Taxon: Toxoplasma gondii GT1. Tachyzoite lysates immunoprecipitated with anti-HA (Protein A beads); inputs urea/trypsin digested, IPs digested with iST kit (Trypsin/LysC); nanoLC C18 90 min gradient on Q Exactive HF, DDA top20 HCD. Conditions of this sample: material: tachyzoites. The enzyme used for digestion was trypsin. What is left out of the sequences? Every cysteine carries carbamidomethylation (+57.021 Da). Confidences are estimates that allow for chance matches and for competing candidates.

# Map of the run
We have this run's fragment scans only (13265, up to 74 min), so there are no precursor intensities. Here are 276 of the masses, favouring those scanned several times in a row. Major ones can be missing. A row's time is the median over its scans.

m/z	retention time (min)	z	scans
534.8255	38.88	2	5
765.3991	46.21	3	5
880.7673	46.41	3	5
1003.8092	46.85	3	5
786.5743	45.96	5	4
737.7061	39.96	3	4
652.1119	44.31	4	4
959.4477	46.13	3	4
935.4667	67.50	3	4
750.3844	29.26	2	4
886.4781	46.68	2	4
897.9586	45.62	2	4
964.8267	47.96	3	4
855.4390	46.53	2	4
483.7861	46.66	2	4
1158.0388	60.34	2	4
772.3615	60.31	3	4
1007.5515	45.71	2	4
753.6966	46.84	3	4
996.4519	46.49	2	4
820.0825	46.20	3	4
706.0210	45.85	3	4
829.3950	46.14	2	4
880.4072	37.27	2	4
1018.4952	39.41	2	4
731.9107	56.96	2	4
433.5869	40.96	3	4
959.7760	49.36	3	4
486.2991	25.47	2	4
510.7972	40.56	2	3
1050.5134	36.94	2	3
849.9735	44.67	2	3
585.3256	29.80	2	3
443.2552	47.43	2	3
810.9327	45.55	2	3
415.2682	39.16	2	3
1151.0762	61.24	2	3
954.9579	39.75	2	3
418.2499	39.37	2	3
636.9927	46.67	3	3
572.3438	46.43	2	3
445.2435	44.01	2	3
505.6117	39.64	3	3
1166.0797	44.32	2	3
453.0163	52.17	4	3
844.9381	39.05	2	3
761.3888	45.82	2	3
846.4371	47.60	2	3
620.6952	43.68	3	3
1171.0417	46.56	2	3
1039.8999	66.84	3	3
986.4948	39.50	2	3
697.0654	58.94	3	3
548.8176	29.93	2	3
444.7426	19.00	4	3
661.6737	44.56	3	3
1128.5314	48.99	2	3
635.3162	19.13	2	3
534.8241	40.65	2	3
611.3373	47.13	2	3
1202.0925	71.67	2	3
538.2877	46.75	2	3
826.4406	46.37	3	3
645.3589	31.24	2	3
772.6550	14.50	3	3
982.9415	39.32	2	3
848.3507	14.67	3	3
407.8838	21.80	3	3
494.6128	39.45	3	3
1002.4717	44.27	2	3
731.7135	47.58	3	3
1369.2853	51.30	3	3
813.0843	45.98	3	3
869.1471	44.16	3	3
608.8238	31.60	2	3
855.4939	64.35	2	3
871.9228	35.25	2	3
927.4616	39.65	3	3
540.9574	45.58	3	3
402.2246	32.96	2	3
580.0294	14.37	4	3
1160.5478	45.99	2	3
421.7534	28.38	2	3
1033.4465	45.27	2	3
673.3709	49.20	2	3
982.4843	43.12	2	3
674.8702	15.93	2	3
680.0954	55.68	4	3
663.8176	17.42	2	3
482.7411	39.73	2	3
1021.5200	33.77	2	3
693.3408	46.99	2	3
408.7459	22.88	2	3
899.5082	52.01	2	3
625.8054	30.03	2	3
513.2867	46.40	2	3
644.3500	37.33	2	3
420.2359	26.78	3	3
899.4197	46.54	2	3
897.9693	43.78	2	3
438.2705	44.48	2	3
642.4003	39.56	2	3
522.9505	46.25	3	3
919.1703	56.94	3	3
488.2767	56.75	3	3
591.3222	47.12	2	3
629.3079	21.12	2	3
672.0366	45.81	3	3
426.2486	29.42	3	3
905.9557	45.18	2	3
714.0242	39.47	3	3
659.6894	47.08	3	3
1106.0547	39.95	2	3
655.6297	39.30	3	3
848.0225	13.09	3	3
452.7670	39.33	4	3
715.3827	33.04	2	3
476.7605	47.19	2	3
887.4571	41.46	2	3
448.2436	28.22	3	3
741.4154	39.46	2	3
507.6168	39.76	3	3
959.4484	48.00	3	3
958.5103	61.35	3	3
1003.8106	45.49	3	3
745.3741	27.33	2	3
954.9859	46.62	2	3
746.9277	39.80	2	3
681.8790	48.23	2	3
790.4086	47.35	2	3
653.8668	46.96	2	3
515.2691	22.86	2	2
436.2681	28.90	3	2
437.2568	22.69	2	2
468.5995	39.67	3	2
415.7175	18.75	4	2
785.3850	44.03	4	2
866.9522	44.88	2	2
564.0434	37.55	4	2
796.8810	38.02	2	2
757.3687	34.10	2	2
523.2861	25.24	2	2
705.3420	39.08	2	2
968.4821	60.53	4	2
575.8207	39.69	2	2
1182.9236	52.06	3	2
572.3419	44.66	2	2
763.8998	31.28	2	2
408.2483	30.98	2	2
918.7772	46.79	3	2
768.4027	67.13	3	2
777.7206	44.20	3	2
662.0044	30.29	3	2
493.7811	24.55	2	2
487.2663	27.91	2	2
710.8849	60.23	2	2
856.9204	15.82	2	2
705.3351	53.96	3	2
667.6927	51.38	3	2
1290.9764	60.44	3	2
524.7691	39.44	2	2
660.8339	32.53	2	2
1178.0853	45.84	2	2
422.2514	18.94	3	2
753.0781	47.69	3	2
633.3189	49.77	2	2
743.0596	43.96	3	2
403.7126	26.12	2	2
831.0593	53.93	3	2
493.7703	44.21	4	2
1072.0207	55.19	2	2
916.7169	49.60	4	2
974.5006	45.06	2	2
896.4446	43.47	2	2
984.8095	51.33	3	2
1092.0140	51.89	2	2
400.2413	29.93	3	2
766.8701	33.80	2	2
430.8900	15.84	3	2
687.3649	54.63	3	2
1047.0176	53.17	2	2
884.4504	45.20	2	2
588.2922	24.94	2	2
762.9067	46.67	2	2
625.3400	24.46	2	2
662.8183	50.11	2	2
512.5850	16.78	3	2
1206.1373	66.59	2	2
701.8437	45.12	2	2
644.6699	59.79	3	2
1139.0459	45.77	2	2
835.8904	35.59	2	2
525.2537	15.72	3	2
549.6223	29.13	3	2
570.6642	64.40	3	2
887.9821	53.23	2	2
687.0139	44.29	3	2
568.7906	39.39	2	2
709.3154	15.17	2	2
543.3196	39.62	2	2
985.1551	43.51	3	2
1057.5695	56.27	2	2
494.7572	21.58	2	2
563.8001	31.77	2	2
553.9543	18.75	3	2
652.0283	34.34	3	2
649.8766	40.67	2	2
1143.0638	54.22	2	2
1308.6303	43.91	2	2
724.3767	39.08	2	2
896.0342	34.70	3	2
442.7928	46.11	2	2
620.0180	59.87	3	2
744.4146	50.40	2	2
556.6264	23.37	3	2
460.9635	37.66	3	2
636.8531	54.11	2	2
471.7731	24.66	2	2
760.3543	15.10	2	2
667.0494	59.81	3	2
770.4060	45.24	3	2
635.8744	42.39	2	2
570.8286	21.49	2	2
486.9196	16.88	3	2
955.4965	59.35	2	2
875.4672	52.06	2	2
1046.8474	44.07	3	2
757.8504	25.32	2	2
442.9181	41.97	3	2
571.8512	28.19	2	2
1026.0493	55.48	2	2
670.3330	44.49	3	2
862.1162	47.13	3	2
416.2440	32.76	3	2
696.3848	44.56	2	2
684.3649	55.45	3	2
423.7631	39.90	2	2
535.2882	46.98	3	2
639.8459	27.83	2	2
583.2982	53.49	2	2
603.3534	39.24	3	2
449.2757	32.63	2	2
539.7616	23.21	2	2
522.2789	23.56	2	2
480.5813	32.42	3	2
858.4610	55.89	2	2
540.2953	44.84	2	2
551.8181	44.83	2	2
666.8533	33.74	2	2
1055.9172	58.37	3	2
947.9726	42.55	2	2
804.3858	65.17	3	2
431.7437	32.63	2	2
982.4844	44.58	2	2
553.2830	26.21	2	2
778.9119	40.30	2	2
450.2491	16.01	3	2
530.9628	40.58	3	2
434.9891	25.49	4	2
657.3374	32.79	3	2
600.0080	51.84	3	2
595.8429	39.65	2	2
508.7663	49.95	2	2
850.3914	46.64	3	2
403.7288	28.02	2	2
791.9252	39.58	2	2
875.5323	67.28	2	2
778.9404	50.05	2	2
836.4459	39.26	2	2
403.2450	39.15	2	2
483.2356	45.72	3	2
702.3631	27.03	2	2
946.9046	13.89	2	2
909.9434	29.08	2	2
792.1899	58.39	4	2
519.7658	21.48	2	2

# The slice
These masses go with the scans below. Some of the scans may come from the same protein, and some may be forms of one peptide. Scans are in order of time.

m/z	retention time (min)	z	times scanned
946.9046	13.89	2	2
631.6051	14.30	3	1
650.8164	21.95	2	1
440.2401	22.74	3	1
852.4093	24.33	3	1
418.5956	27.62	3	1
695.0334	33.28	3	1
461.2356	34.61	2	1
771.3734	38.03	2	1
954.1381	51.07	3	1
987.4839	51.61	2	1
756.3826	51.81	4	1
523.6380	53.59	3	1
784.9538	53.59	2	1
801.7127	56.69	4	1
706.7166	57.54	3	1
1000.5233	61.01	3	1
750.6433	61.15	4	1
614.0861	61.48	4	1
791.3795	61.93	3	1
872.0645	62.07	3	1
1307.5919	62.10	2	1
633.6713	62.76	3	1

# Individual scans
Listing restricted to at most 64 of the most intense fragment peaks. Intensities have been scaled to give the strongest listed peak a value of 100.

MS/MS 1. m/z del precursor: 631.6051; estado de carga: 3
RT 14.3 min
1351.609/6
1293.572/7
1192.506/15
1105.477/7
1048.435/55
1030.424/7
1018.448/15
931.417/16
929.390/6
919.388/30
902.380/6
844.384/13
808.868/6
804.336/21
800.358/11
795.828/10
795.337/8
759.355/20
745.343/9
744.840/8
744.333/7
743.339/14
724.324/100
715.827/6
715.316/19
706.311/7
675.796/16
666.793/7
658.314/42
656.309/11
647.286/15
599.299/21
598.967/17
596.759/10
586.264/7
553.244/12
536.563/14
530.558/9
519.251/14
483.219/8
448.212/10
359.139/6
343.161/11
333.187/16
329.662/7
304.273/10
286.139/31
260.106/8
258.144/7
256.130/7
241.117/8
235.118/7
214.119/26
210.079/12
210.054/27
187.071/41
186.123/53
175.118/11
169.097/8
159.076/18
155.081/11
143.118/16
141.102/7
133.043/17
Peaks accounted for:
175.12 y1+
333.19 y3+
448.21 y4+
519.25 y5+
656.31 y6+
743.34 y7+
844.38 y8+
931.42 y9+
1018.45 y10+
1105.48 y11+
553.24 y11++
1192.51 y12+
596.76 y12++
1293.57 y13+
647.29 y13++
675.80 y14++
724.32 y15++
804.34 y16++
536.56 y16+++
187.07 b2+
286.14 b3+
666.79 y14-H2O++
715.32 y15-H2O++
795.34 y16-H2O++
795.83 y16-NH3++
159.08 a2+
258.14 a3+
155.08 int PG
256.13 int PGT
260.11 int VC
343.16 int PGTS
133.04 C(cam) immonium
Hits:
1) DAVCPGTSSSSTSHADASR - high, 99%
From: Transportin-3 (TGGT1_264830, S7UFS6)

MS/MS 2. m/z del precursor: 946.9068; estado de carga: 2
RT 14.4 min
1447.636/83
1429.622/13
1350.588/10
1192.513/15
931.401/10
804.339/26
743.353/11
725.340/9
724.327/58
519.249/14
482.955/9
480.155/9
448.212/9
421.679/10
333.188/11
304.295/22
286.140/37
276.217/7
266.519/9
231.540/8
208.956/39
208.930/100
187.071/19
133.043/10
The same neutral mass as scan 1, in a different charge state and at about the same time. Shared peaks include that scan's b3+, y3+, y4+, y5+, y7+, y12+, y15++ and y16++.
Peaks accounted for:
333.19 y3+
448.21 y4+
519.25 y5+
743.35 y7+
1192.51 y12+
1350.59 y14+
1447.64 y15+
724.33 y15++
804.34 y16++
187.07 b2+
286.14 b3+
725.34 y7-H2O+
1429.62 y15-H2O+
133.04 C(cam) immonium
Hits:
1) DAVCPGTSSSSTSHADASR - high, 99%
From: Transportin-3 (TGGT1_264830, S7UFS6)

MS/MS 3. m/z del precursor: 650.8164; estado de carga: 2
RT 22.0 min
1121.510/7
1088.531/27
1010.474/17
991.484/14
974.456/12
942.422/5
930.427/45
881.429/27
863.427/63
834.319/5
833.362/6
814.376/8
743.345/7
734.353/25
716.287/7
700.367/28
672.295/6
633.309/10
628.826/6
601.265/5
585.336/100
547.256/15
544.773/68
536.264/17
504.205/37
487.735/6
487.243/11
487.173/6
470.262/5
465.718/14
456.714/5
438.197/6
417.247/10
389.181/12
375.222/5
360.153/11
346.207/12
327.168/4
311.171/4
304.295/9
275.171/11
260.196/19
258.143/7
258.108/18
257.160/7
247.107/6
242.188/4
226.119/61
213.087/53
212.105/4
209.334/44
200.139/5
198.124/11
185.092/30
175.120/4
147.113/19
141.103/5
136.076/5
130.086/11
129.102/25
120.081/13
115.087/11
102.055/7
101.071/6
Peaks accounted for:
147.11 y1+
275.17 y2+
346.21 y3+
417.25 y4+
585.34 y6+
700.37 y7+
863.43 y8+
991.48 y9+
1088.53 y10+
544.77 y10++
213.09 b2+
438.20 b4+
601.27 b5+
716.29 b6+
129.10 y1-H2O+
130.09 y1-NH3+
257.16 y2-H2O+
258.14 y2-NH3+
974.46 y9-NH3+
487.24 y9-H2O++
487.74 y9-NH3++
536.26 y10-NH3++
185.09 a2+
198.12 int PQ-CO
226.12 int PQ
311.17 int PAAA
389.18 int PQY
672.30 int PQYDPA
101.07 Q immonium
136.08 Y immonium
Hits:
1) PDPQYDPAAAQK - high, 99%
From: Putative cell-cycle-associated protein kinase GSK (TGGT1_265330, A0A125YY75)

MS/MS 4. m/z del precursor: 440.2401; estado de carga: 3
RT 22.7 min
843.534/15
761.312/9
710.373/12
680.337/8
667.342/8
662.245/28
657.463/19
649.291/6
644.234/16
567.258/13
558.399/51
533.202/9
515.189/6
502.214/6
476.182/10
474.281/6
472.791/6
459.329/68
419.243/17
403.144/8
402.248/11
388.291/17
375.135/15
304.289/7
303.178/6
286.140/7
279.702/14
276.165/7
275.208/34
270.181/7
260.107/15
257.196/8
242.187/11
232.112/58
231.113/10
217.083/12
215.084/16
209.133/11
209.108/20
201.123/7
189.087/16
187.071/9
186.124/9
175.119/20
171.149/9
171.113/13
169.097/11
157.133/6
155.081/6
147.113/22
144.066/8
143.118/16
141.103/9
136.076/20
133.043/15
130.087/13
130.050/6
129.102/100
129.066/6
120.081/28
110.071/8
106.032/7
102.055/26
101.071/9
Peaks accounted for:
147.11 y1+
275.21 y2+
388.29 y3+
459.33 y4+
558.40 y5+
279.70 y5++
657.46 y6+
843.53 y8+
472.79 y9++
260.11 b2+
375.14 b3+
476.18 b4+
533.20 b5+
662.25 b6+
761.31 b7+
129.10 y1-H2O+
130.09 y1-NH3+
257.20 y2-H2O+
515.19 b5-H2O+
644.23 b6-H2O+
133.04 a1+
232.11 a2+
143.12 int VA-CO
171.11 int VA
187.07 int GE
189.09 int DT-CO
217.08 int DT
242.19 int IK
270.18 int VVA
286.14 int GEV
403.14 int DTGE
102.06 E immonium
Hits:
1) CVDTGEVVAIKK - high, 99%
From: Putative cell-cycle-associated protein kinase GSK (TGGT1_265330, A0A125YY75)

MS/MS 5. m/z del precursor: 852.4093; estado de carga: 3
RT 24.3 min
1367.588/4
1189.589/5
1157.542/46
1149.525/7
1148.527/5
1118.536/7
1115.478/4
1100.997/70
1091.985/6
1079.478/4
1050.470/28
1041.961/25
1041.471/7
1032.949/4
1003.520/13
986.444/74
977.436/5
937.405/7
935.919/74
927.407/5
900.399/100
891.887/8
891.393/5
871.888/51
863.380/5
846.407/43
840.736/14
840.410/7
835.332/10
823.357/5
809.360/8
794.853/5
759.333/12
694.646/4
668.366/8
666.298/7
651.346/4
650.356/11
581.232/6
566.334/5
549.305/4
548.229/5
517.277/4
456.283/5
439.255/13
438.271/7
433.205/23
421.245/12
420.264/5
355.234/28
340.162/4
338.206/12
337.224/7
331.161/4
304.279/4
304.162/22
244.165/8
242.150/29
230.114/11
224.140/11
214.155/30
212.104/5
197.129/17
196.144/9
Peaks accounted for:
304.16 y2+
433.21 y3+
548.23 y4+
666.30 y12++
759.33 y14++
794.85 y15++
823.36 y16++
871.89 y17++
900.40 y18++
935.92 y19++
986.44 y20++
1050.47 y21++
1101.00 y22++
1157.54 y23++
242.15 b2+
355.23 b3+
456.28 b4+
1115.48 y10-NH3+
863.38 y17-NH3++
891.39 y18-H2O++
891.89 y18-NH3++
927.41 y19-NH3++
977.44 y20-H2O++
1041.47 y21-H2O++
1041.96 y21-NH3++
1091.99 y22-H2O++
1148.53 y23-H2O++
224.14 b2-H2O+
337.22 b3-H2O+
338.21 b3-NH3+
438.27 b4-H2O+
439.26 b4-NH3+
566.33 b5-H2O+
668.37 b6-NH3+
214.16 a2+
846.41 precursor-H2O+++
212.10 int GPG
230.11 int TQ
331.16 int TQT
Hits:
1) QLLTQTAGPGAGEQAGAGNREDEER - high, 99%
From: Transportin-3 (TGGT1_264830, S7UFS6)

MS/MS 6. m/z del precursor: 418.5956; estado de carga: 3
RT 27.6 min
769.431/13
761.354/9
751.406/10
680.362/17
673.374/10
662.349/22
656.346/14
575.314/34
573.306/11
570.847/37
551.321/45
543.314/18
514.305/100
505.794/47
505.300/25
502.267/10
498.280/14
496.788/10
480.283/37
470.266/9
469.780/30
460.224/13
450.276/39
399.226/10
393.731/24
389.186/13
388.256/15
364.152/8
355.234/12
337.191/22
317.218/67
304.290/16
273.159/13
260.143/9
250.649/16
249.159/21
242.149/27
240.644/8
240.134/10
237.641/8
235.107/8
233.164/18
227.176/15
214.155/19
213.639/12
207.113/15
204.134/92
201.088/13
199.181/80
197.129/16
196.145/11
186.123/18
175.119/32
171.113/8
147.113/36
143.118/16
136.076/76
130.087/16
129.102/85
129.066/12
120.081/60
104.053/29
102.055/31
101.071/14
Peaks accounted for:
175.12 y1+
673.37 y6+
337.19 y6++
393.73 y7++
450.28 y8++
514.31 y9++
570.85 y10++
227.18 b2+
355.23 b3+
498.28 y4-NH3+
656.35 y6-NH3+
769.43 y7-NH3+
505.30 y9-H2O++
505.79 y9-NH3++
199.18 a2+
101.07 Q immonium
Hits:
1) IIQILGTPSRR - high, 99%
From: Putative cell-cycle-associated protein kinase GSK (TGGT1_265330, A0A125YY75)
Another precursor seems to contribute: MKEIAEAYLGK, charge 3, m/z 418.23; its peaks: y1+ 147.11, y2+ 204.13, b2+ 260.14, y3+ 317.22, b3+ 389.19, y4+ 480.28, b4+ 502.27, y5+ 551.32, b5+ 573.31, y6+ 680.36

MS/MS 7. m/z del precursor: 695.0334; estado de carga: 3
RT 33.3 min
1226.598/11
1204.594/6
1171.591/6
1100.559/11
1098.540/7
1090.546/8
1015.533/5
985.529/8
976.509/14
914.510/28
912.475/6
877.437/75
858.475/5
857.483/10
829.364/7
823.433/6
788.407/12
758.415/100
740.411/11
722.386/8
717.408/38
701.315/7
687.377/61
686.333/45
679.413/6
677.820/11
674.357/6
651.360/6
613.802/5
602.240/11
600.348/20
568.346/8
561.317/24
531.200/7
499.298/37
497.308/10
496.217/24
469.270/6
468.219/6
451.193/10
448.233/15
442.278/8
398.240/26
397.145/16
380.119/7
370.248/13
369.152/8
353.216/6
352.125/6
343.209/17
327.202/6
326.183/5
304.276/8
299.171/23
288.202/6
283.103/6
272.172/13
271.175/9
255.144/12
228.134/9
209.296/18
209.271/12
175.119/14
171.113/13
Peaks accounted for:
175.12 y1+
272.17 y2+
343.21 y3+
442.28 y4+
499.30 y5+
600.35 y6+
687.38 y7+
758.42 y8+
857.48 y9+
914.51 y10+
1100.56 y12+
171.11 b2+
299.17 b4+
398.24 b5+
497.31 b6+
568.35 b7+
912.48 b11+
1098.54 b13+
1226.60 b15+
255.14 y2-NH3+
326.18 y3-NH3+
740.41 y8-H2O+
722.39 b9-H2O+
823.43 b10-H2O+
271.18 a4+
228.13 int AGV
327.20 int AGVV
Hits:
1) VAAGVVAN(deam)GTAADAGVASTGVAPR - fairly high, 95%
From: Chromatin target of PRMT1 protein C-terminal domain-containing protein (TGGT1_297430, S7UK03)

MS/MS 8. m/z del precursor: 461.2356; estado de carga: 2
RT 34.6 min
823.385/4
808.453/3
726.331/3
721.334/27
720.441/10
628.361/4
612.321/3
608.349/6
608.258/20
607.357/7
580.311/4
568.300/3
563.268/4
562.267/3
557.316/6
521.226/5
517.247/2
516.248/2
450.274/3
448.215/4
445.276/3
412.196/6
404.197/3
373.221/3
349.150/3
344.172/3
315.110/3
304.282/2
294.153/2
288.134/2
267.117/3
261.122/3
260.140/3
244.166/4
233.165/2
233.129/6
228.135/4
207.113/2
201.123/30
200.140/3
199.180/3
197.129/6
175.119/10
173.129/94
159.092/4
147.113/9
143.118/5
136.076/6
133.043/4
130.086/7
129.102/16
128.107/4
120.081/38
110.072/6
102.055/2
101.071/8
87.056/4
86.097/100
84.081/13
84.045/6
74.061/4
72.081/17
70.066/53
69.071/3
Peaks accounted for:
175.12 y1+
521.23 y3+
608.26 y4+
721.33 y5+
201.12 b2+
344.17 y2-NH3+
173.13 a2+
86.10 L/I immonium
133.04 C(cam) immonium
159.09 W immonium
Hits:
1) SILSCWR - fairly high, 90%
From: Transportin-3 (TGGT1_264830, S7UFS6)

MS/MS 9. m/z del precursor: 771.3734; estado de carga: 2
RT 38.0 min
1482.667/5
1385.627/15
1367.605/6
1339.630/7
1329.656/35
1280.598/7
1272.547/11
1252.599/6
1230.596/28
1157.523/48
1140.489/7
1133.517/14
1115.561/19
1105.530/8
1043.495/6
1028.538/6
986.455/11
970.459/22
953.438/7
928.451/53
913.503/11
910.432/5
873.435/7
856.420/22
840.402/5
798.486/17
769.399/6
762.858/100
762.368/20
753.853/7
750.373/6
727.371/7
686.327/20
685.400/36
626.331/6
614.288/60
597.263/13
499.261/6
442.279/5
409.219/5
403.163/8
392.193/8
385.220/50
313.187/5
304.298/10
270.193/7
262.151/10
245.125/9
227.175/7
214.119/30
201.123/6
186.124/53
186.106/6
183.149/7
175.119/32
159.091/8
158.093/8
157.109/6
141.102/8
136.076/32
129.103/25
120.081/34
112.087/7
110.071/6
Peaks accounted for:
175.12 y1+
262.15 y2+
409.22 y3+
686.33 y5+
928.45 y7+
1043.50 y8+
1157.52 y9+
1272.55 y10+
1385.63 y11+
270.19 b2+
385.22 b3+
499.26 b4+
614.29 b5+
727.37 b6+
856.42 b7+
970.46 b8+
1133.52 b9+
1280.60 b10+
1367.61 b11+
157.11 y1-H2O+
158.09 y1-NH3+
245.13 y2-NH3+
392.19 y3-NH3+
910.43 y7-H2O+
1140.49 y9-NH3+
597.26 b5-NH3+
953.44 b8-NH3+
1105.53 a9+
1252.60 a10+
1339.63 a11+
762.37 precursor-H2O++
762.86 precursor-NH3++
112.09 R-NH3 immonium
120.08 F immonium
136.08 Y immonium
Hits:
1) RLDNDLENYFSR - high, 99%
From: Chromatin target of PRMT1 protein C-terminal domain-containing protein (TGGT1_297430, S7UK03)

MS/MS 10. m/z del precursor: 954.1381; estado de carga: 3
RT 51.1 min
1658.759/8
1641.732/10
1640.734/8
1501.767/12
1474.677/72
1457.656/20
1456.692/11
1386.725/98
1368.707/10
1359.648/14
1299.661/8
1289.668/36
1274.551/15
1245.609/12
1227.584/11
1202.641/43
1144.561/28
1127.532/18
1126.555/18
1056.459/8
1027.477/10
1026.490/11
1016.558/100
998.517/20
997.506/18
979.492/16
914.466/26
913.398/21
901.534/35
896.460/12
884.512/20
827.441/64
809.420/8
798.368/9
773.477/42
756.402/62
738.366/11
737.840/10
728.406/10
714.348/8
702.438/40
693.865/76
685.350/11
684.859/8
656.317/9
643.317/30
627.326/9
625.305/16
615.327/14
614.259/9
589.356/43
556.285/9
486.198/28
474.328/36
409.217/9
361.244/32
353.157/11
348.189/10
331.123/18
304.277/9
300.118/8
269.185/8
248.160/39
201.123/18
Peaks accounted for:
248.16 y2+
361.24 y3+
474.33 y4+
589.36 y5+
702.44 y6+
773.48 y7+
901.53 y8+
1016.56 y9+
1202.64 y10+
1289.67 y11+
1386.73 y12+
693.87 y12++
201.12 b2+
348.19 b3+
643.32 b6+
756.40 b7+
827.44 b8+
914.47 b9+
1144.56 b11+
1245.61 b12+
1359.65 b13+
1474.68 b14+
737.84 b14++
1658.76 b16+
884.51 y8-NH3+
1368.71 y12-H2O+
684.86 y12-H2O++
685.35 y12-NH3++
625.31 b6-H2O+
809.42 b8-H2O+
896.46 b9-H2O+
997.51 b10-H2O+
1126.56 b11-H2O+
1457.66 b14-NH3+
1641.73 b16-NH3+
1127.53 b21-H2O++
615.33 a6+
728.41 a7+
300.12 int DPS
331.12 int TND
409.22 int ASHI
486.20 int DPSW
614.26 int PSWDQ
998.52 b10-H2O+ 13C
Hits:
1) SIFASHIASTETNDPSWDQALDLLTK - high, 99%
From: Putative cell-cycle-associated protein kinase GSK (TGGT1_265330, A0A125YY75)

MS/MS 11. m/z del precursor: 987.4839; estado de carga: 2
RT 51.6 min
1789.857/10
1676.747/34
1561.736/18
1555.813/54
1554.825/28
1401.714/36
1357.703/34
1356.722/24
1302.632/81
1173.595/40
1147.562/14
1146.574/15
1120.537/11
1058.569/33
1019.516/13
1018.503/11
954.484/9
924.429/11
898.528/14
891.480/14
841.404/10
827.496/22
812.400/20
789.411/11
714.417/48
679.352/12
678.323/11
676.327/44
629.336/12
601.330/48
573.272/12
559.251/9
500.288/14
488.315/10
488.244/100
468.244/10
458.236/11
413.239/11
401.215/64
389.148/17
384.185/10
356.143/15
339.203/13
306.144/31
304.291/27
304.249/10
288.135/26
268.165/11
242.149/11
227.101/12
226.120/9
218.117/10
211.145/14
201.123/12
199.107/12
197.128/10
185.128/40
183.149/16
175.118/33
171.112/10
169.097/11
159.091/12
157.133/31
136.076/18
Peaks accounted for:
175.12 y1+
401.22 y3+
488.24 y4+
601.33 y5+
714.42 y6+
827.50 y7+
898.53 y8+
1058.57 y9+
1173.60 y10+
1302.63 y11+
1401.71 y12+
1561.74 y13+
1676.75 y14+
1789.86 y15+
185.13 b2+
413.24 b4+
573.27 b5+
384.19 y3-NH3+
157.13 a2+
199.11 int PE-CO
201.12 int LS
227.10 int PE
389.15 int LDC
Hits:
1) AILDCVEDCALLLSPER - high, 99%
From: Transportin-3 (TGGT1_264830, S7UFS6)

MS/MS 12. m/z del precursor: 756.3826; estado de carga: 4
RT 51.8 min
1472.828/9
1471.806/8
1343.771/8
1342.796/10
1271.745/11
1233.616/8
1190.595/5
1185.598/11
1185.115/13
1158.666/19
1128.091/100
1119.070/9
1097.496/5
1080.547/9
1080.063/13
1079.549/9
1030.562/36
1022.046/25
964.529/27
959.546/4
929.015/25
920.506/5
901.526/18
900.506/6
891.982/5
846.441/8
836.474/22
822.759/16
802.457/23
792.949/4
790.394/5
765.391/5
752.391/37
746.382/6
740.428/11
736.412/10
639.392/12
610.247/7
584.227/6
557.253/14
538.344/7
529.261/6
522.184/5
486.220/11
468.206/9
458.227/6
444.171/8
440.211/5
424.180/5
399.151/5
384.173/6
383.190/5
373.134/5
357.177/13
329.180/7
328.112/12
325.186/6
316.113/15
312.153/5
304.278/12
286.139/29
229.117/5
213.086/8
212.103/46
Peaks accounted for:
538.34 y4+
639.39 y5+
802.46 y6+
901.53 y7+
1030.56 y8+
1158.67 y9+
1271.75 y10+
1342.80 y11+
1471.81 y12+
736.41 y12++
792.95 y13++
836.47 y14++
900.51 y15++
929.02 y16++
964.53 y17++
1022.05 y18++
1079.55 y19++
1128.09 y20++
752.39 y20+++
1185.12 y21++
790.39 y21+++
1233.62 y22++
822.76 y22+++
846.44 y23+++
286.14 b3+
357.18 b4+
486.22 b5+
557.25 b6+
891.98 y15-NH3++
920.51 y16-NH3++
1119.07 y20-H2O++
468.21 b5-H2O+
329.18 a4+
458.23 a5+
529.26 a6+
212.10 int PN
213.09 int PD
229.12 int LD
316.11 int DAE
328.11 int PDD
399.15 int PDDA
424.18 int PNPD
584.23 int PDDAGQ
610.25 int PNPDDA
Hits:
1) GLDAEAPNPDDAGQSIEALKEVYTHLLR - high, 99%
From: Transportin-3 (TGGT1_264830, S7UFS6)

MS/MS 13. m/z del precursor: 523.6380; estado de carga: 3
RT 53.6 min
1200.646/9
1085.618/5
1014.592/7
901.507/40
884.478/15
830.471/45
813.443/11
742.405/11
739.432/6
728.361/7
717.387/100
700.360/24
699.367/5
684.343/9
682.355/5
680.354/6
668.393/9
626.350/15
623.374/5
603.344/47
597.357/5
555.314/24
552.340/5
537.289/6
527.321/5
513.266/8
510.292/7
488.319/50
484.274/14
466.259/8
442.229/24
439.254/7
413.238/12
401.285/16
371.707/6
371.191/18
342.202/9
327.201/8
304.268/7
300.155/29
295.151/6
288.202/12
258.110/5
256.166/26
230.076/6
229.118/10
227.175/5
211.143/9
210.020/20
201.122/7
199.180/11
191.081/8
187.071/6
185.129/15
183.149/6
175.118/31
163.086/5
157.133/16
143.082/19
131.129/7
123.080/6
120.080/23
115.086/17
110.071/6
Peaks accounted for:
175.12 y1+
288.20 y2+
401.29 y3+
488.32 y4+
603.34 y5+
717.39 y6+
830.47 y7+
901.51 y8+
1014.59 y9+
1085.62 y10+
1200.65 y11+
143.08 b2+
256.17 b3+
484.27 b5+
555.31 b6+
668.39 b7+
739.43 b8+
699.37 y6-H2O+
700.36 y6-NH3+
813.44 y7-NH3+
884.48 y8-NH3+
466.26 b5-H2O+
115.09 a2+
527.32 a6+
157.13 int AL-CO
185.13 int AL
187.07 int DA
199.18 int LL-CO
201.12 int SL
227.18 int LL
229.12 int LD
230.08 int ND
300.16 int LDA
342.20 int LLD
371.19 int DALA
413.24 int ALLD
Hits:
1) AALLDALALNDSLLR - high, 99%
From: Transportin-3 (TGGT1_264830, S7UFS6)

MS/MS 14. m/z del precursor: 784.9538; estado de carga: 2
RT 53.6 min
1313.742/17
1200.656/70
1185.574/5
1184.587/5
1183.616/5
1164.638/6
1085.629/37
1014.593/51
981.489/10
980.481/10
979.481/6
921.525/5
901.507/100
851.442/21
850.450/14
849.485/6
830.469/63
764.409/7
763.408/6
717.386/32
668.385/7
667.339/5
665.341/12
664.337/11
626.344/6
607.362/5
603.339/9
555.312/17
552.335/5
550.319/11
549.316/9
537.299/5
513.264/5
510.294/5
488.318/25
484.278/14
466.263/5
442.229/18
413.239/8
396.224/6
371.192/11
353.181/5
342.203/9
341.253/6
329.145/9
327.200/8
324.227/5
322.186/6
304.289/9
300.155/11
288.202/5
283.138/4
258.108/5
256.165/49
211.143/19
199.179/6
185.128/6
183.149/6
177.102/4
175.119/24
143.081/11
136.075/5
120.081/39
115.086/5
The same neutral mass as scan 13, in a different charge state and at about the same time. The peaks in common include that scan's y4+, y5+, y6+, y7+, y8+, y9+, y10+ and y11+.
Peaks accounted for:
175.12 y1+
288.20 y2+
488.32 y4+
603.34 y5+
717.39 y6+
830.47 y7+
901.51 y8+
1014.59 y9+
1085.63 y10+
1200.66 y11+
1313.74 y12+
143.08 b2+
256.17 b3+
484.28 b5+
555.31 b6+
466.26 b5-H2O+
537.30 b6-H2O+
115.09 a2+
185.13 int AL
300.16 int LDA
342.20 int LLD
371.19 int DALA
413.24 int ALLD
Hits:
1) AALLDALALNDSLLR - high, 99%
From: Transportin-3 (TGGT1_264830, S7UFS6)

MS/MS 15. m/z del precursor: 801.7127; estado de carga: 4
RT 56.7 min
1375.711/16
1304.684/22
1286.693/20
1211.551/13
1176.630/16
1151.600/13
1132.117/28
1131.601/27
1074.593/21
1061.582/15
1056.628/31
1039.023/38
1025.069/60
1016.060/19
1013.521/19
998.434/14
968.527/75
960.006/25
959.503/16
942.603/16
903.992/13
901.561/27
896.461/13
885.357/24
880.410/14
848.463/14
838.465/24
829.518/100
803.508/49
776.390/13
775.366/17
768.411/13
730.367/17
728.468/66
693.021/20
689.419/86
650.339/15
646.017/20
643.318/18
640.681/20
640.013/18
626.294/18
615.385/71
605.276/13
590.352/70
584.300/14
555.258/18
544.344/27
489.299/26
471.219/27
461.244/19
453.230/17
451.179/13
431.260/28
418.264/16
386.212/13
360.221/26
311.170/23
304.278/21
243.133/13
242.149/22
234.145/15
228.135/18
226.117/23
Peaks accounted for:
360.22 y3+
431.26 y4+
544.34 y5+
615.39 y6+
728.47 y7+
829.52 y8+
942.60 y9+
1056.63 y10+
242.15 b2+
643.32 b6+
386.21 b7++
1286.69 b12+
903.99 b17++
968.53 b18++
646.02 b18+++
1025.07 b19++
1074.59 b20++
555.26 b5-NH3+
626.29 b6-NH3+
838.47 b16-NH3++
959.50 b18-H2O++
960.01 b18-NH3++
1016.06 b19-H2O++
228.14 int NL
243.13 int EL
Hits:
1) QLCVAAKPPALHPPLVNELVNLTIALANVK - high, 99%
From: Transportin-3 (TGGT1_264830, S7UFS6)

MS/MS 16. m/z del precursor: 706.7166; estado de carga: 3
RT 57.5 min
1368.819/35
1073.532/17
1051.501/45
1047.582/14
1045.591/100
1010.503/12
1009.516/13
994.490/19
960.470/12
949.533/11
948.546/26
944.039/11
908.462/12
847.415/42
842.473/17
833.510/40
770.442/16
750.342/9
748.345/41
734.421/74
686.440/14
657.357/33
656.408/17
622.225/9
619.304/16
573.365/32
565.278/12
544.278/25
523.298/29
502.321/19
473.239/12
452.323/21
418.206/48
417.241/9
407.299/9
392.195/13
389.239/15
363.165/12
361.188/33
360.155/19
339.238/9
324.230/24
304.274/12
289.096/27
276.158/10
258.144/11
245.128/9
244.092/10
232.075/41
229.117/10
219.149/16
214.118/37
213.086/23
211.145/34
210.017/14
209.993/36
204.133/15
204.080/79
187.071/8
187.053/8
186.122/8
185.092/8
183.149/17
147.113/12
Peaks accounted for:
147.11 y1+
276.16 y2+
389.24 y3+
502.32 y4+
573.37 y5+
686.44 y6+
833.51 y7+
948.55 y8+
1045.59 y9+
523.30 y9++
1368.82 y12+
944.04 y17++
232.08 b2+
289.10 b3+
622.23 b6+
960.47 b9+
1073.53 b10+
258.14 y2-H2O+
204.08 a2+
244.09 int GEG
324.23 int PLL
339.24 int KPL
360.16 int PDF
452.32 int KPLL
473.24 int LPDF
544.28 int PDFLA
657.36 int PDFLAL
Hits:
1) CAGEGFKPLLPDFLALLEK - high, 99%
From: Transportin-3 (TGGT1_264830, S7UFS6)

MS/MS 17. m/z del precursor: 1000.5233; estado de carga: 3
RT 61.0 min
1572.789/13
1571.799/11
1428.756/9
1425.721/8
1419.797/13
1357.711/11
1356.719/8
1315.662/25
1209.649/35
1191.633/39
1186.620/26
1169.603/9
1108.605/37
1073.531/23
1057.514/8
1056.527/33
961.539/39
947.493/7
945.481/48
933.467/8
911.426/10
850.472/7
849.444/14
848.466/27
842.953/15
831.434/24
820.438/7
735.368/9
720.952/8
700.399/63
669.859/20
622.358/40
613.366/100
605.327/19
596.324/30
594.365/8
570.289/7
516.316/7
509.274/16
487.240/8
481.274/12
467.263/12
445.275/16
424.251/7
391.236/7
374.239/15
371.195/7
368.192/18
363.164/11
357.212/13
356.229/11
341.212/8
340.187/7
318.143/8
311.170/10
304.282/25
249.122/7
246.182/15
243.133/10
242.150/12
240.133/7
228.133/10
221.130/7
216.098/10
Peaks accounted for:
246.18 y2+
374.24 y3+
445.28 y4+
516.32 y5+
613.37 y6+
700.40 y7+
831.43 y8+
945.48 y9+
1073.53 y10+
1186.62 y11+
1315.66 y12+
1428.76 y13+
509.27 b6+
622.36 b7+
848.47 b9+
961.54 b10+
1108.61 b11+
1209.65 b12+
1356.72 b13+
1571.80 b15+
356.23 y3-H2O+
357.21 y3-NH3+
1056.53 y10-NH3+
1169.60 y11-NH3+
1191.63 b12-H2O+
1425.72 b14-H2O+
481.27 a6+
594.37 a7+
216.10 int SQ
221.13 int FT-CO
228.13 int QV
240.13 int PAA
242.15 int QL
243.13 int EL
249.12 int FT
340.19 int LPE
363.16 int FSQ
368.19 int PAAQ
371.20 int QLE
467.26 int PAAQV
735.37 int PELFTF
1357.71 b13+ 13C
1572.79 b15+ 13C
Hits:
1) LPSGGPLPELFTFSQLELQNMSPAAQVK - fairly high, 95%
From: Putative cell-cycle-associated protein kinase GSK (TGGT1_265330, A0A125YY75)

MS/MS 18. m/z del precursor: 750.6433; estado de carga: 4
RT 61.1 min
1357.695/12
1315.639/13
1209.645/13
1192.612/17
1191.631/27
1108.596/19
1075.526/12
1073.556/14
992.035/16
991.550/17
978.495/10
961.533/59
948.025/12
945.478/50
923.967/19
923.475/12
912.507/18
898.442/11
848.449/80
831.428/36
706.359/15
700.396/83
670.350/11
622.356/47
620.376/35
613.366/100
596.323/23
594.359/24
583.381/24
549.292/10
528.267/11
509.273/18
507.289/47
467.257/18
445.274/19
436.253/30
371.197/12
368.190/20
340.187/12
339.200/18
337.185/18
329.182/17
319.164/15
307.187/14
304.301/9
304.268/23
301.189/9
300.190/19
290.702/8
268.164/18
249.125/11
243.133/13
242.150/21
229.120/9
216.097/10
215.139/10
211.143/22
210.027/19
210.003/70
Same neutral mass as scan 17, in a different charge state and at about the same time. The peaks in common include scan 17's b10+, b11+, b12+, y4+, y6+, y7+, y8+ and y9+.
Peaks accounted for:
445.27 y4+
613.37 y6+
307.19 y6++
700.40 y7+
831.43 y8+
945.48 y9+
211.14 b2+
509.27 b6+
622.36 b7+
848.45 b9+
961.53 b10+
1108.60 b11+
1209.65 b12+
528.27 y10-H2O++
706.36 y13-NH3++
337.19 b4-H2O+
1191.63 b12-H2O+
594.36 a7+
215.14 int EL-CO
216.10 int SQ
242.15 int QL
243.13 int EL
249.13 int FT
268.16 int GPL
329.18 int SQL
340.19 int LPE
368.19 int PAAQ
467.26 int PAAQV
Hits:
1) LPSGGPLPELFTFSQLELQNMSPAAQVK - fairly high, 90%
From: Putative cell-cycle-associated protein kinase GSK (TGGT1_265330, A0A125YY75)

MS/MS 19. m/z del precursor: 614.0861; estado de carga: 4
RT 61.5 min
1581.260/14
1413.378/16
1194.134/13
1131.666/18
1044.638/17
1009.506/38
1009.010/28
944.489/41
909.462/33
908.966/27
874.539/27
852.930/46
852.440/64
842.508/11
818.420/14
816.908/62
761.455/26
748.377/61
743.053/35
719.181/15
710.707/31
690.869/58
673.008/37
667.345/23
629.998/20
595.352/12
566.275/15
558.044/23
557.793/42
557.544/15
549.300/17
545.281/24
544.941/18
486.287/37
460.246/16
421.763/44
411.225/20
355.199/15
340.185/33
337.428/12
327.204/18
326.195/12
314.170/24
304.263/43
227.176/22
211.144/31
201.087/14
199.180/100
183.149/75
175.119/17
Peaks accounted for:
175.12 y1+
460.25 y4+
842.51 y7+
421.76 y7++
486.29 y8++
690.87 y11++
748.38 y12++
816.91 y13++
544.94 y13+++
852.44 y14++
908.97 y15++
944.49 y16++
630.00 y16+++
1009.01 y17++
673.01 y17+++
710.71 y18+++
743.05 y19+++
557.54 y19++++
227.18 b2+
199.18 a2+
183.15 int LP-CO
201.09 int EA
211.14 int LP
314.17 int LEA
340.19 int PLE
411.23 int PLEA
909.46 y15++ 13C
1009.51 y17++ 13C
Hits:
1) LLPLEALAHDFFDELRLPSTR - high, 99%
From: Putative cell-cycle-associated protein kinase GSK (TGGT1_265330, A0A125YY75)

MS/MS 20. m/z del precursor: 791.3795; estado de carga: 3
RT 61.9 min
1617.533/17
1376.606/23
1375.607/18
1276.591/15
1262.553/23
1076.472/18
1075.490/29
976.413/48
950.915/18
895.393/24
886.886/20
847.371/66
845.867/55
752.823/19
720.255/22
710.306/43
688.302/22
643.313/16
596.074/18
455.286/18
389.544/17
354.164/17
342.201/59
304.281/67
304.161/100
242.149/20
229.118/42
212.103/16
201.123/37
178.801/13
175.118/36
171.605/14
Peaks accounted for:
175.12 y1+
304.16 y2+
710.31 y6+
847.37 y7+
976.41 y8+
1075.49 y9+
1375.61 y11+
688.30 y11++
752.82 y12++
845.87 y13++
895.39 y14++
229.12 b2+
342.20 b3+
455.29 b4+
886.89 y14-NH3++
950.92 y15-NH3++
201.12 a2+
242.15 int LQ
1376.61 y11+ 13C
Hits:
1) LDILQVWENWVEHGYADER - high, 99%
From: WW domain protein (TGGT1_306220, S7UIC6)

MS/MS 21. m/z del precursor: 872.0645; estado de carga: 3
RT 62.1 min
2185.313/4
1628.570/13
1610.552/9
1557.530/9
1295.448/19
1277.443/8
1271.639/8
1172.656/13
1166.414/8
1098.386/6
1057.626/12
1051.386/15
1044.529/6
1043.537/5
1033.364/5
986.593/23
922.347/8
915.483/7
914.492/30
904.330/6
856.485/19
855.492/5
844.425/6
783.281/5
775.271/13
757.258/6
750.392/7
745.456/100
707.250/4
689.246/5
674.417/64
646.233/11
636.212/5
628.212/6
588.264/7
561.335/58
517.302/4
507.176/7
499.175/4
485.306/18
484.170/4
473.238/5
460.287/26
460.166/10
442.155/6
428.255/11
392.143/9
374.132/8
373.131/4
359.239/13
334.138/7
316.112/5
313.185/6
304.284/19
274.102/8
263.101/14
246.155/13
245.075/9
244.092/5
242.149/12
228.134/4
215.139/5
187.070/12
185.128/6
Peaks accounted for:
246.16 y2+
359.24 y3+
460.29 y4+
561.34 y5+
674.42 y6+
745.46 y7+
986.59 y9+
1057.63 y10+
1172.66 y11+
274.10 b3+
460.17 b5+
646.23 b7+
775.27 b8+
922.35 b9+
1051.39 b10+
1166.41 b11+
1295.45 b12+
1557.53 b14+
1628.57 b15+
855.49 y8-H2O+
856.49 y8-NH3+
428.26 y8-H2O++
442.16 b5-H2O+
499.18 b6-H2O+
628.21 b7-H2O+
757.26 b8-H2O+
904.33 b9-H2O+
1033.36 b10-H2O+
1277.44 b12-H2O+
1610.55 b15-H2O+
185.13 int AL
187.07 int GE
215.14 int LT
242.15 int LQ
244.09 int GEG
245.08 int ED
263.10 int FD
313.19 int ALQ
316.11 int EGE
334.14 int FDA
374.13 int FED-H2O
392.14 int FED
Hits:
1) SGEGEGEEFEDEFDALQALTTLAR - high, 99%
From: Transportin-3 (TGGT1_264830, S7UFS6)

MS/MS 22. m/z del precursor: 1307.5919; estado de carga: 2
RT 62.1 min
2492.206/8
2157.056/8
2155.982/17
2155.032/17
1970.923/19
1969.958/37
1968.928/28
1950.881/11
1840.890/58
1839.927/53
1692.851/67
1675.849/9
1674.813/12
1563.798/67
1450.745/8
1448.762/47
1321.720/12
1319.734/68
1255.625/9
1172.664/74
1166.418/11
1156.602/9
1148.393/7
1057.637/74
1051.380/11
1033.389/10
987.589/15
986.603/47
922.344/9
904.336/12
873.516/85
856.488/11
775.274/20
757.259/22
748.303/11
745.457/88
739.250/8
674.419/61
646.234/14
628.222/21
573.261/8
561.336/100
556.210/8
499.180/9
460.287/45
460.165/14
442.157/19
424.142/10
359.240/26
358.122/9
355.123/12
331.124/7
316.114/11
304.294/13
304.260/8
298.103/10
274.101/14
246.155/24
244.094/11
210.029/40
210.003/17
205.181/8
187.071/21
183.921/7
Same neutral mass as scan 21, at another charge and at about the same time. Recurring here: scan 21's y3+, y4+, y5+, y6+, y7+, y9+, y10+ and y11+.
Peaks accounted for:
246.16 y2+
359.24 y3+
460.29 y4+
561.34 y5+
674.42 y6+
745.46 y7+
873.52 y8+
986.60 y9+
1057.64 y10+
1172.66 y11+
1319.73 y12+
1448.76 y13+
1563.80 y14+
1692.85 y15+
1839.93 y16+
1968.93 y17+
2155.03 y19+
274.10 b3+
331.12 b4+
460.17 b5+
646.23 b7+
775.27 b8+
922.34 b9+
1051.38 b10+
1166.42 b11+
856.49 y8-NH3+
1674.81 y15-H2O+
442.16 b5-H2O+
499.18 b6-H2O+
628.22 b7-H2O+
757.26 b8-H2O+
904.34 b9-H2O+
1033.39 b10-H2O+
1148.39 b11-H2O+
187.07 int GE
244.09 int GEG
298.10 int EGE-H2O
316.11 int EGE
Hits:
1) SGEGEGEEFEDEFDALQALTTLAR - high, 99%
From: Transportin-3 (TGGT1_264830, S7UFS6)

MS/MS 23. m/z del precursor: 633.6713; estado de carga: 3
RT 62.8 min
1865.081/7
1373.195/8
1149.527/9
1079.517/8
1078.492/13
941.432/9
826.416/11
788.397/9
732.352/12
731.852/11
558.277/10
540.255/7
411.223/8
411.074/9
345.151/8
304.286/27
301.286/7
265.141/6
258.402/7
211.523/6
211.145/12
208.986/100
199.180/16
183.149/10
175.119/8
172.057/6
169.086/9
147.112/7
Peaks accounted for:
175.12 y1+
826.42 y6+
941.43 y7+
1078.49 y8+
1149.53 y9+
731.85 y12++
788.40 y13++
199.18 a2+
411.22 int PLEA
732.35 y12++ 13C
Hits:
1) LLPLEALAHDFFDELR - fairly high, 90%
From: Putative cell-cycle-associated protein kinase GSK (TGGT1_265330, A0A125YY75)

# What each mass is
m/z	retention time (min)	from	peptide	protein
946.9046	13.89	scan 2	DAVCPGTSSSSTSHADASR	Transportin-3 (S7UFS6)
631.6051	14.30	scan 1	DAVCPGTSSSSTSHADASR	Transportin-3 (S7UFS6)
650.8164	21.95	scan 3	PDPQYDPAAAQK	Putative cell-cycle-associated protein kinase GSK (A0A125YY75)
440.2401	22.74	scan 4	CVDTGEVVAIKK	Putative cell-cycle-associated protein kinase GSK (A0A125YY75)
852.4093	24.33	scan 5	QLLTQTAGPGAGEQAGAGNREDEER	Transportin-3 (S7UFS6)
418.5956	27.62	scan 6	IIQILGTPSRR	Putative cell-cycle-associated protein kinase GSK (A0A125YY75)
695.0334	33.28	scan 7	VAAGVVAN(deam)GTAADAGVASTGVAPR	Chromatin target of PRMT1 protein C-terminal domain-containing protein (S7UK03)
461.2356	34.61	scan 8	SILSCWR	Transportin-3 (S7UFS6)
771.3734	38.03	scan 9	RLDNDLENYFSR	Chromatin target of PRMT1 protein C-terminal domain-containing protein (S7UK03)
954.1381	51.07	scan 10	SIFASHIASTETNDPSWDQALDLLTK	Putative cell-cycle-associated protein kinase GSK (A0A125YY75)
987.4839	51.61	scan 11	AILDCVEDCALLLSPER	Transportin-3 (S7UFS6)
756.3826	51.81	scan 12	GLDAEAPNPDDAGQSIEALKEVYTHLLR	Transportin-3 (S7UFS6)
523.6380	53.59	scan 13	AALLDALALNDSLLR	Transportin-3 (S7UFS6)
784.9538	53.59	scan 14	AALLDALALNDSLLR	Transportin-3 (S7UFS6)
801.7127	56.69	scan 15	QLCVAAKPPALHPPLVNELVNLTIALANVK	Transportin-3 (S7UFS6)
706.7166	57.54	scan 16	CAGEGFKPLLPDFLALLEK	Transportin-3 (S7UFS6)
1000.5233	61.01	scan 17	LPSGGPLPELFTFSQLELQNMSPAAQVK	Putative cell-cycle-associated protein kinase GSK (A0A125YY75)
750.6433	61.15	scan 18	LPSGGPLPELFTFSQLELQNMSPAAQVK	Putative cell-cycle-associated protein kinase GSK (A0A125YY75)
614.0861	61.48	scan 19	LLPLEALAHDFFDELRLPSTR	Putative cell-cycle-associated protein kinase GSK (A0A125YY75)
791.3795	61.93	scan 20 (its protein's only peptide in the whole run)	LDILQVWENWVEHGYADER	WW domain protein (S7UIC6) (rests on one peptide)
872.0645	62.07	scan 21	SGEGEGEEFEDEFDALQALTTLAR	Transportin-3 (S7UFS6)
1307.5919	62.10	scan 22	SGEGEGEEFEDEFDALQALTTLAR	Transportin-3 (S7UFS6)
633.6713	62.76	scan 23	LLPLEALAHDFFDELR	Putative cell-cycle-associated protein kinase GSK (A0A125YY75)

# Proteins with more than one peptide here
- Scans 1, 2, 5, 8, 11, 12, 13, 14, 15, 16, 21 and 22: 9 peptides of Transportin-3 (TGGT1_264830, S7UFS6). These scans cover residues 271-292, 467-490, 603-630, 657-673, 805-829, 846-875, 939-957 and 1000-1018 of its 1252 residues.
- Scans 3, 4, 6, 10, 17, 18, 19 and 23: 7 peptides of Putative cell-cycle-associated protein kinase GSK (TGGT1_265330, A0A125YY75). These scans cover residues 2-13, 66-77, 264-274, 298-323 and 333-381 of its 394 residues.
- Scans 7 and 9: 2 peptides of Chromatin target of PRMT1 protein C-terminal domain-containing protein (TGGT1_297430, S7UK03). These scans cover residues 178-189 and 214-237 of its 248 residues.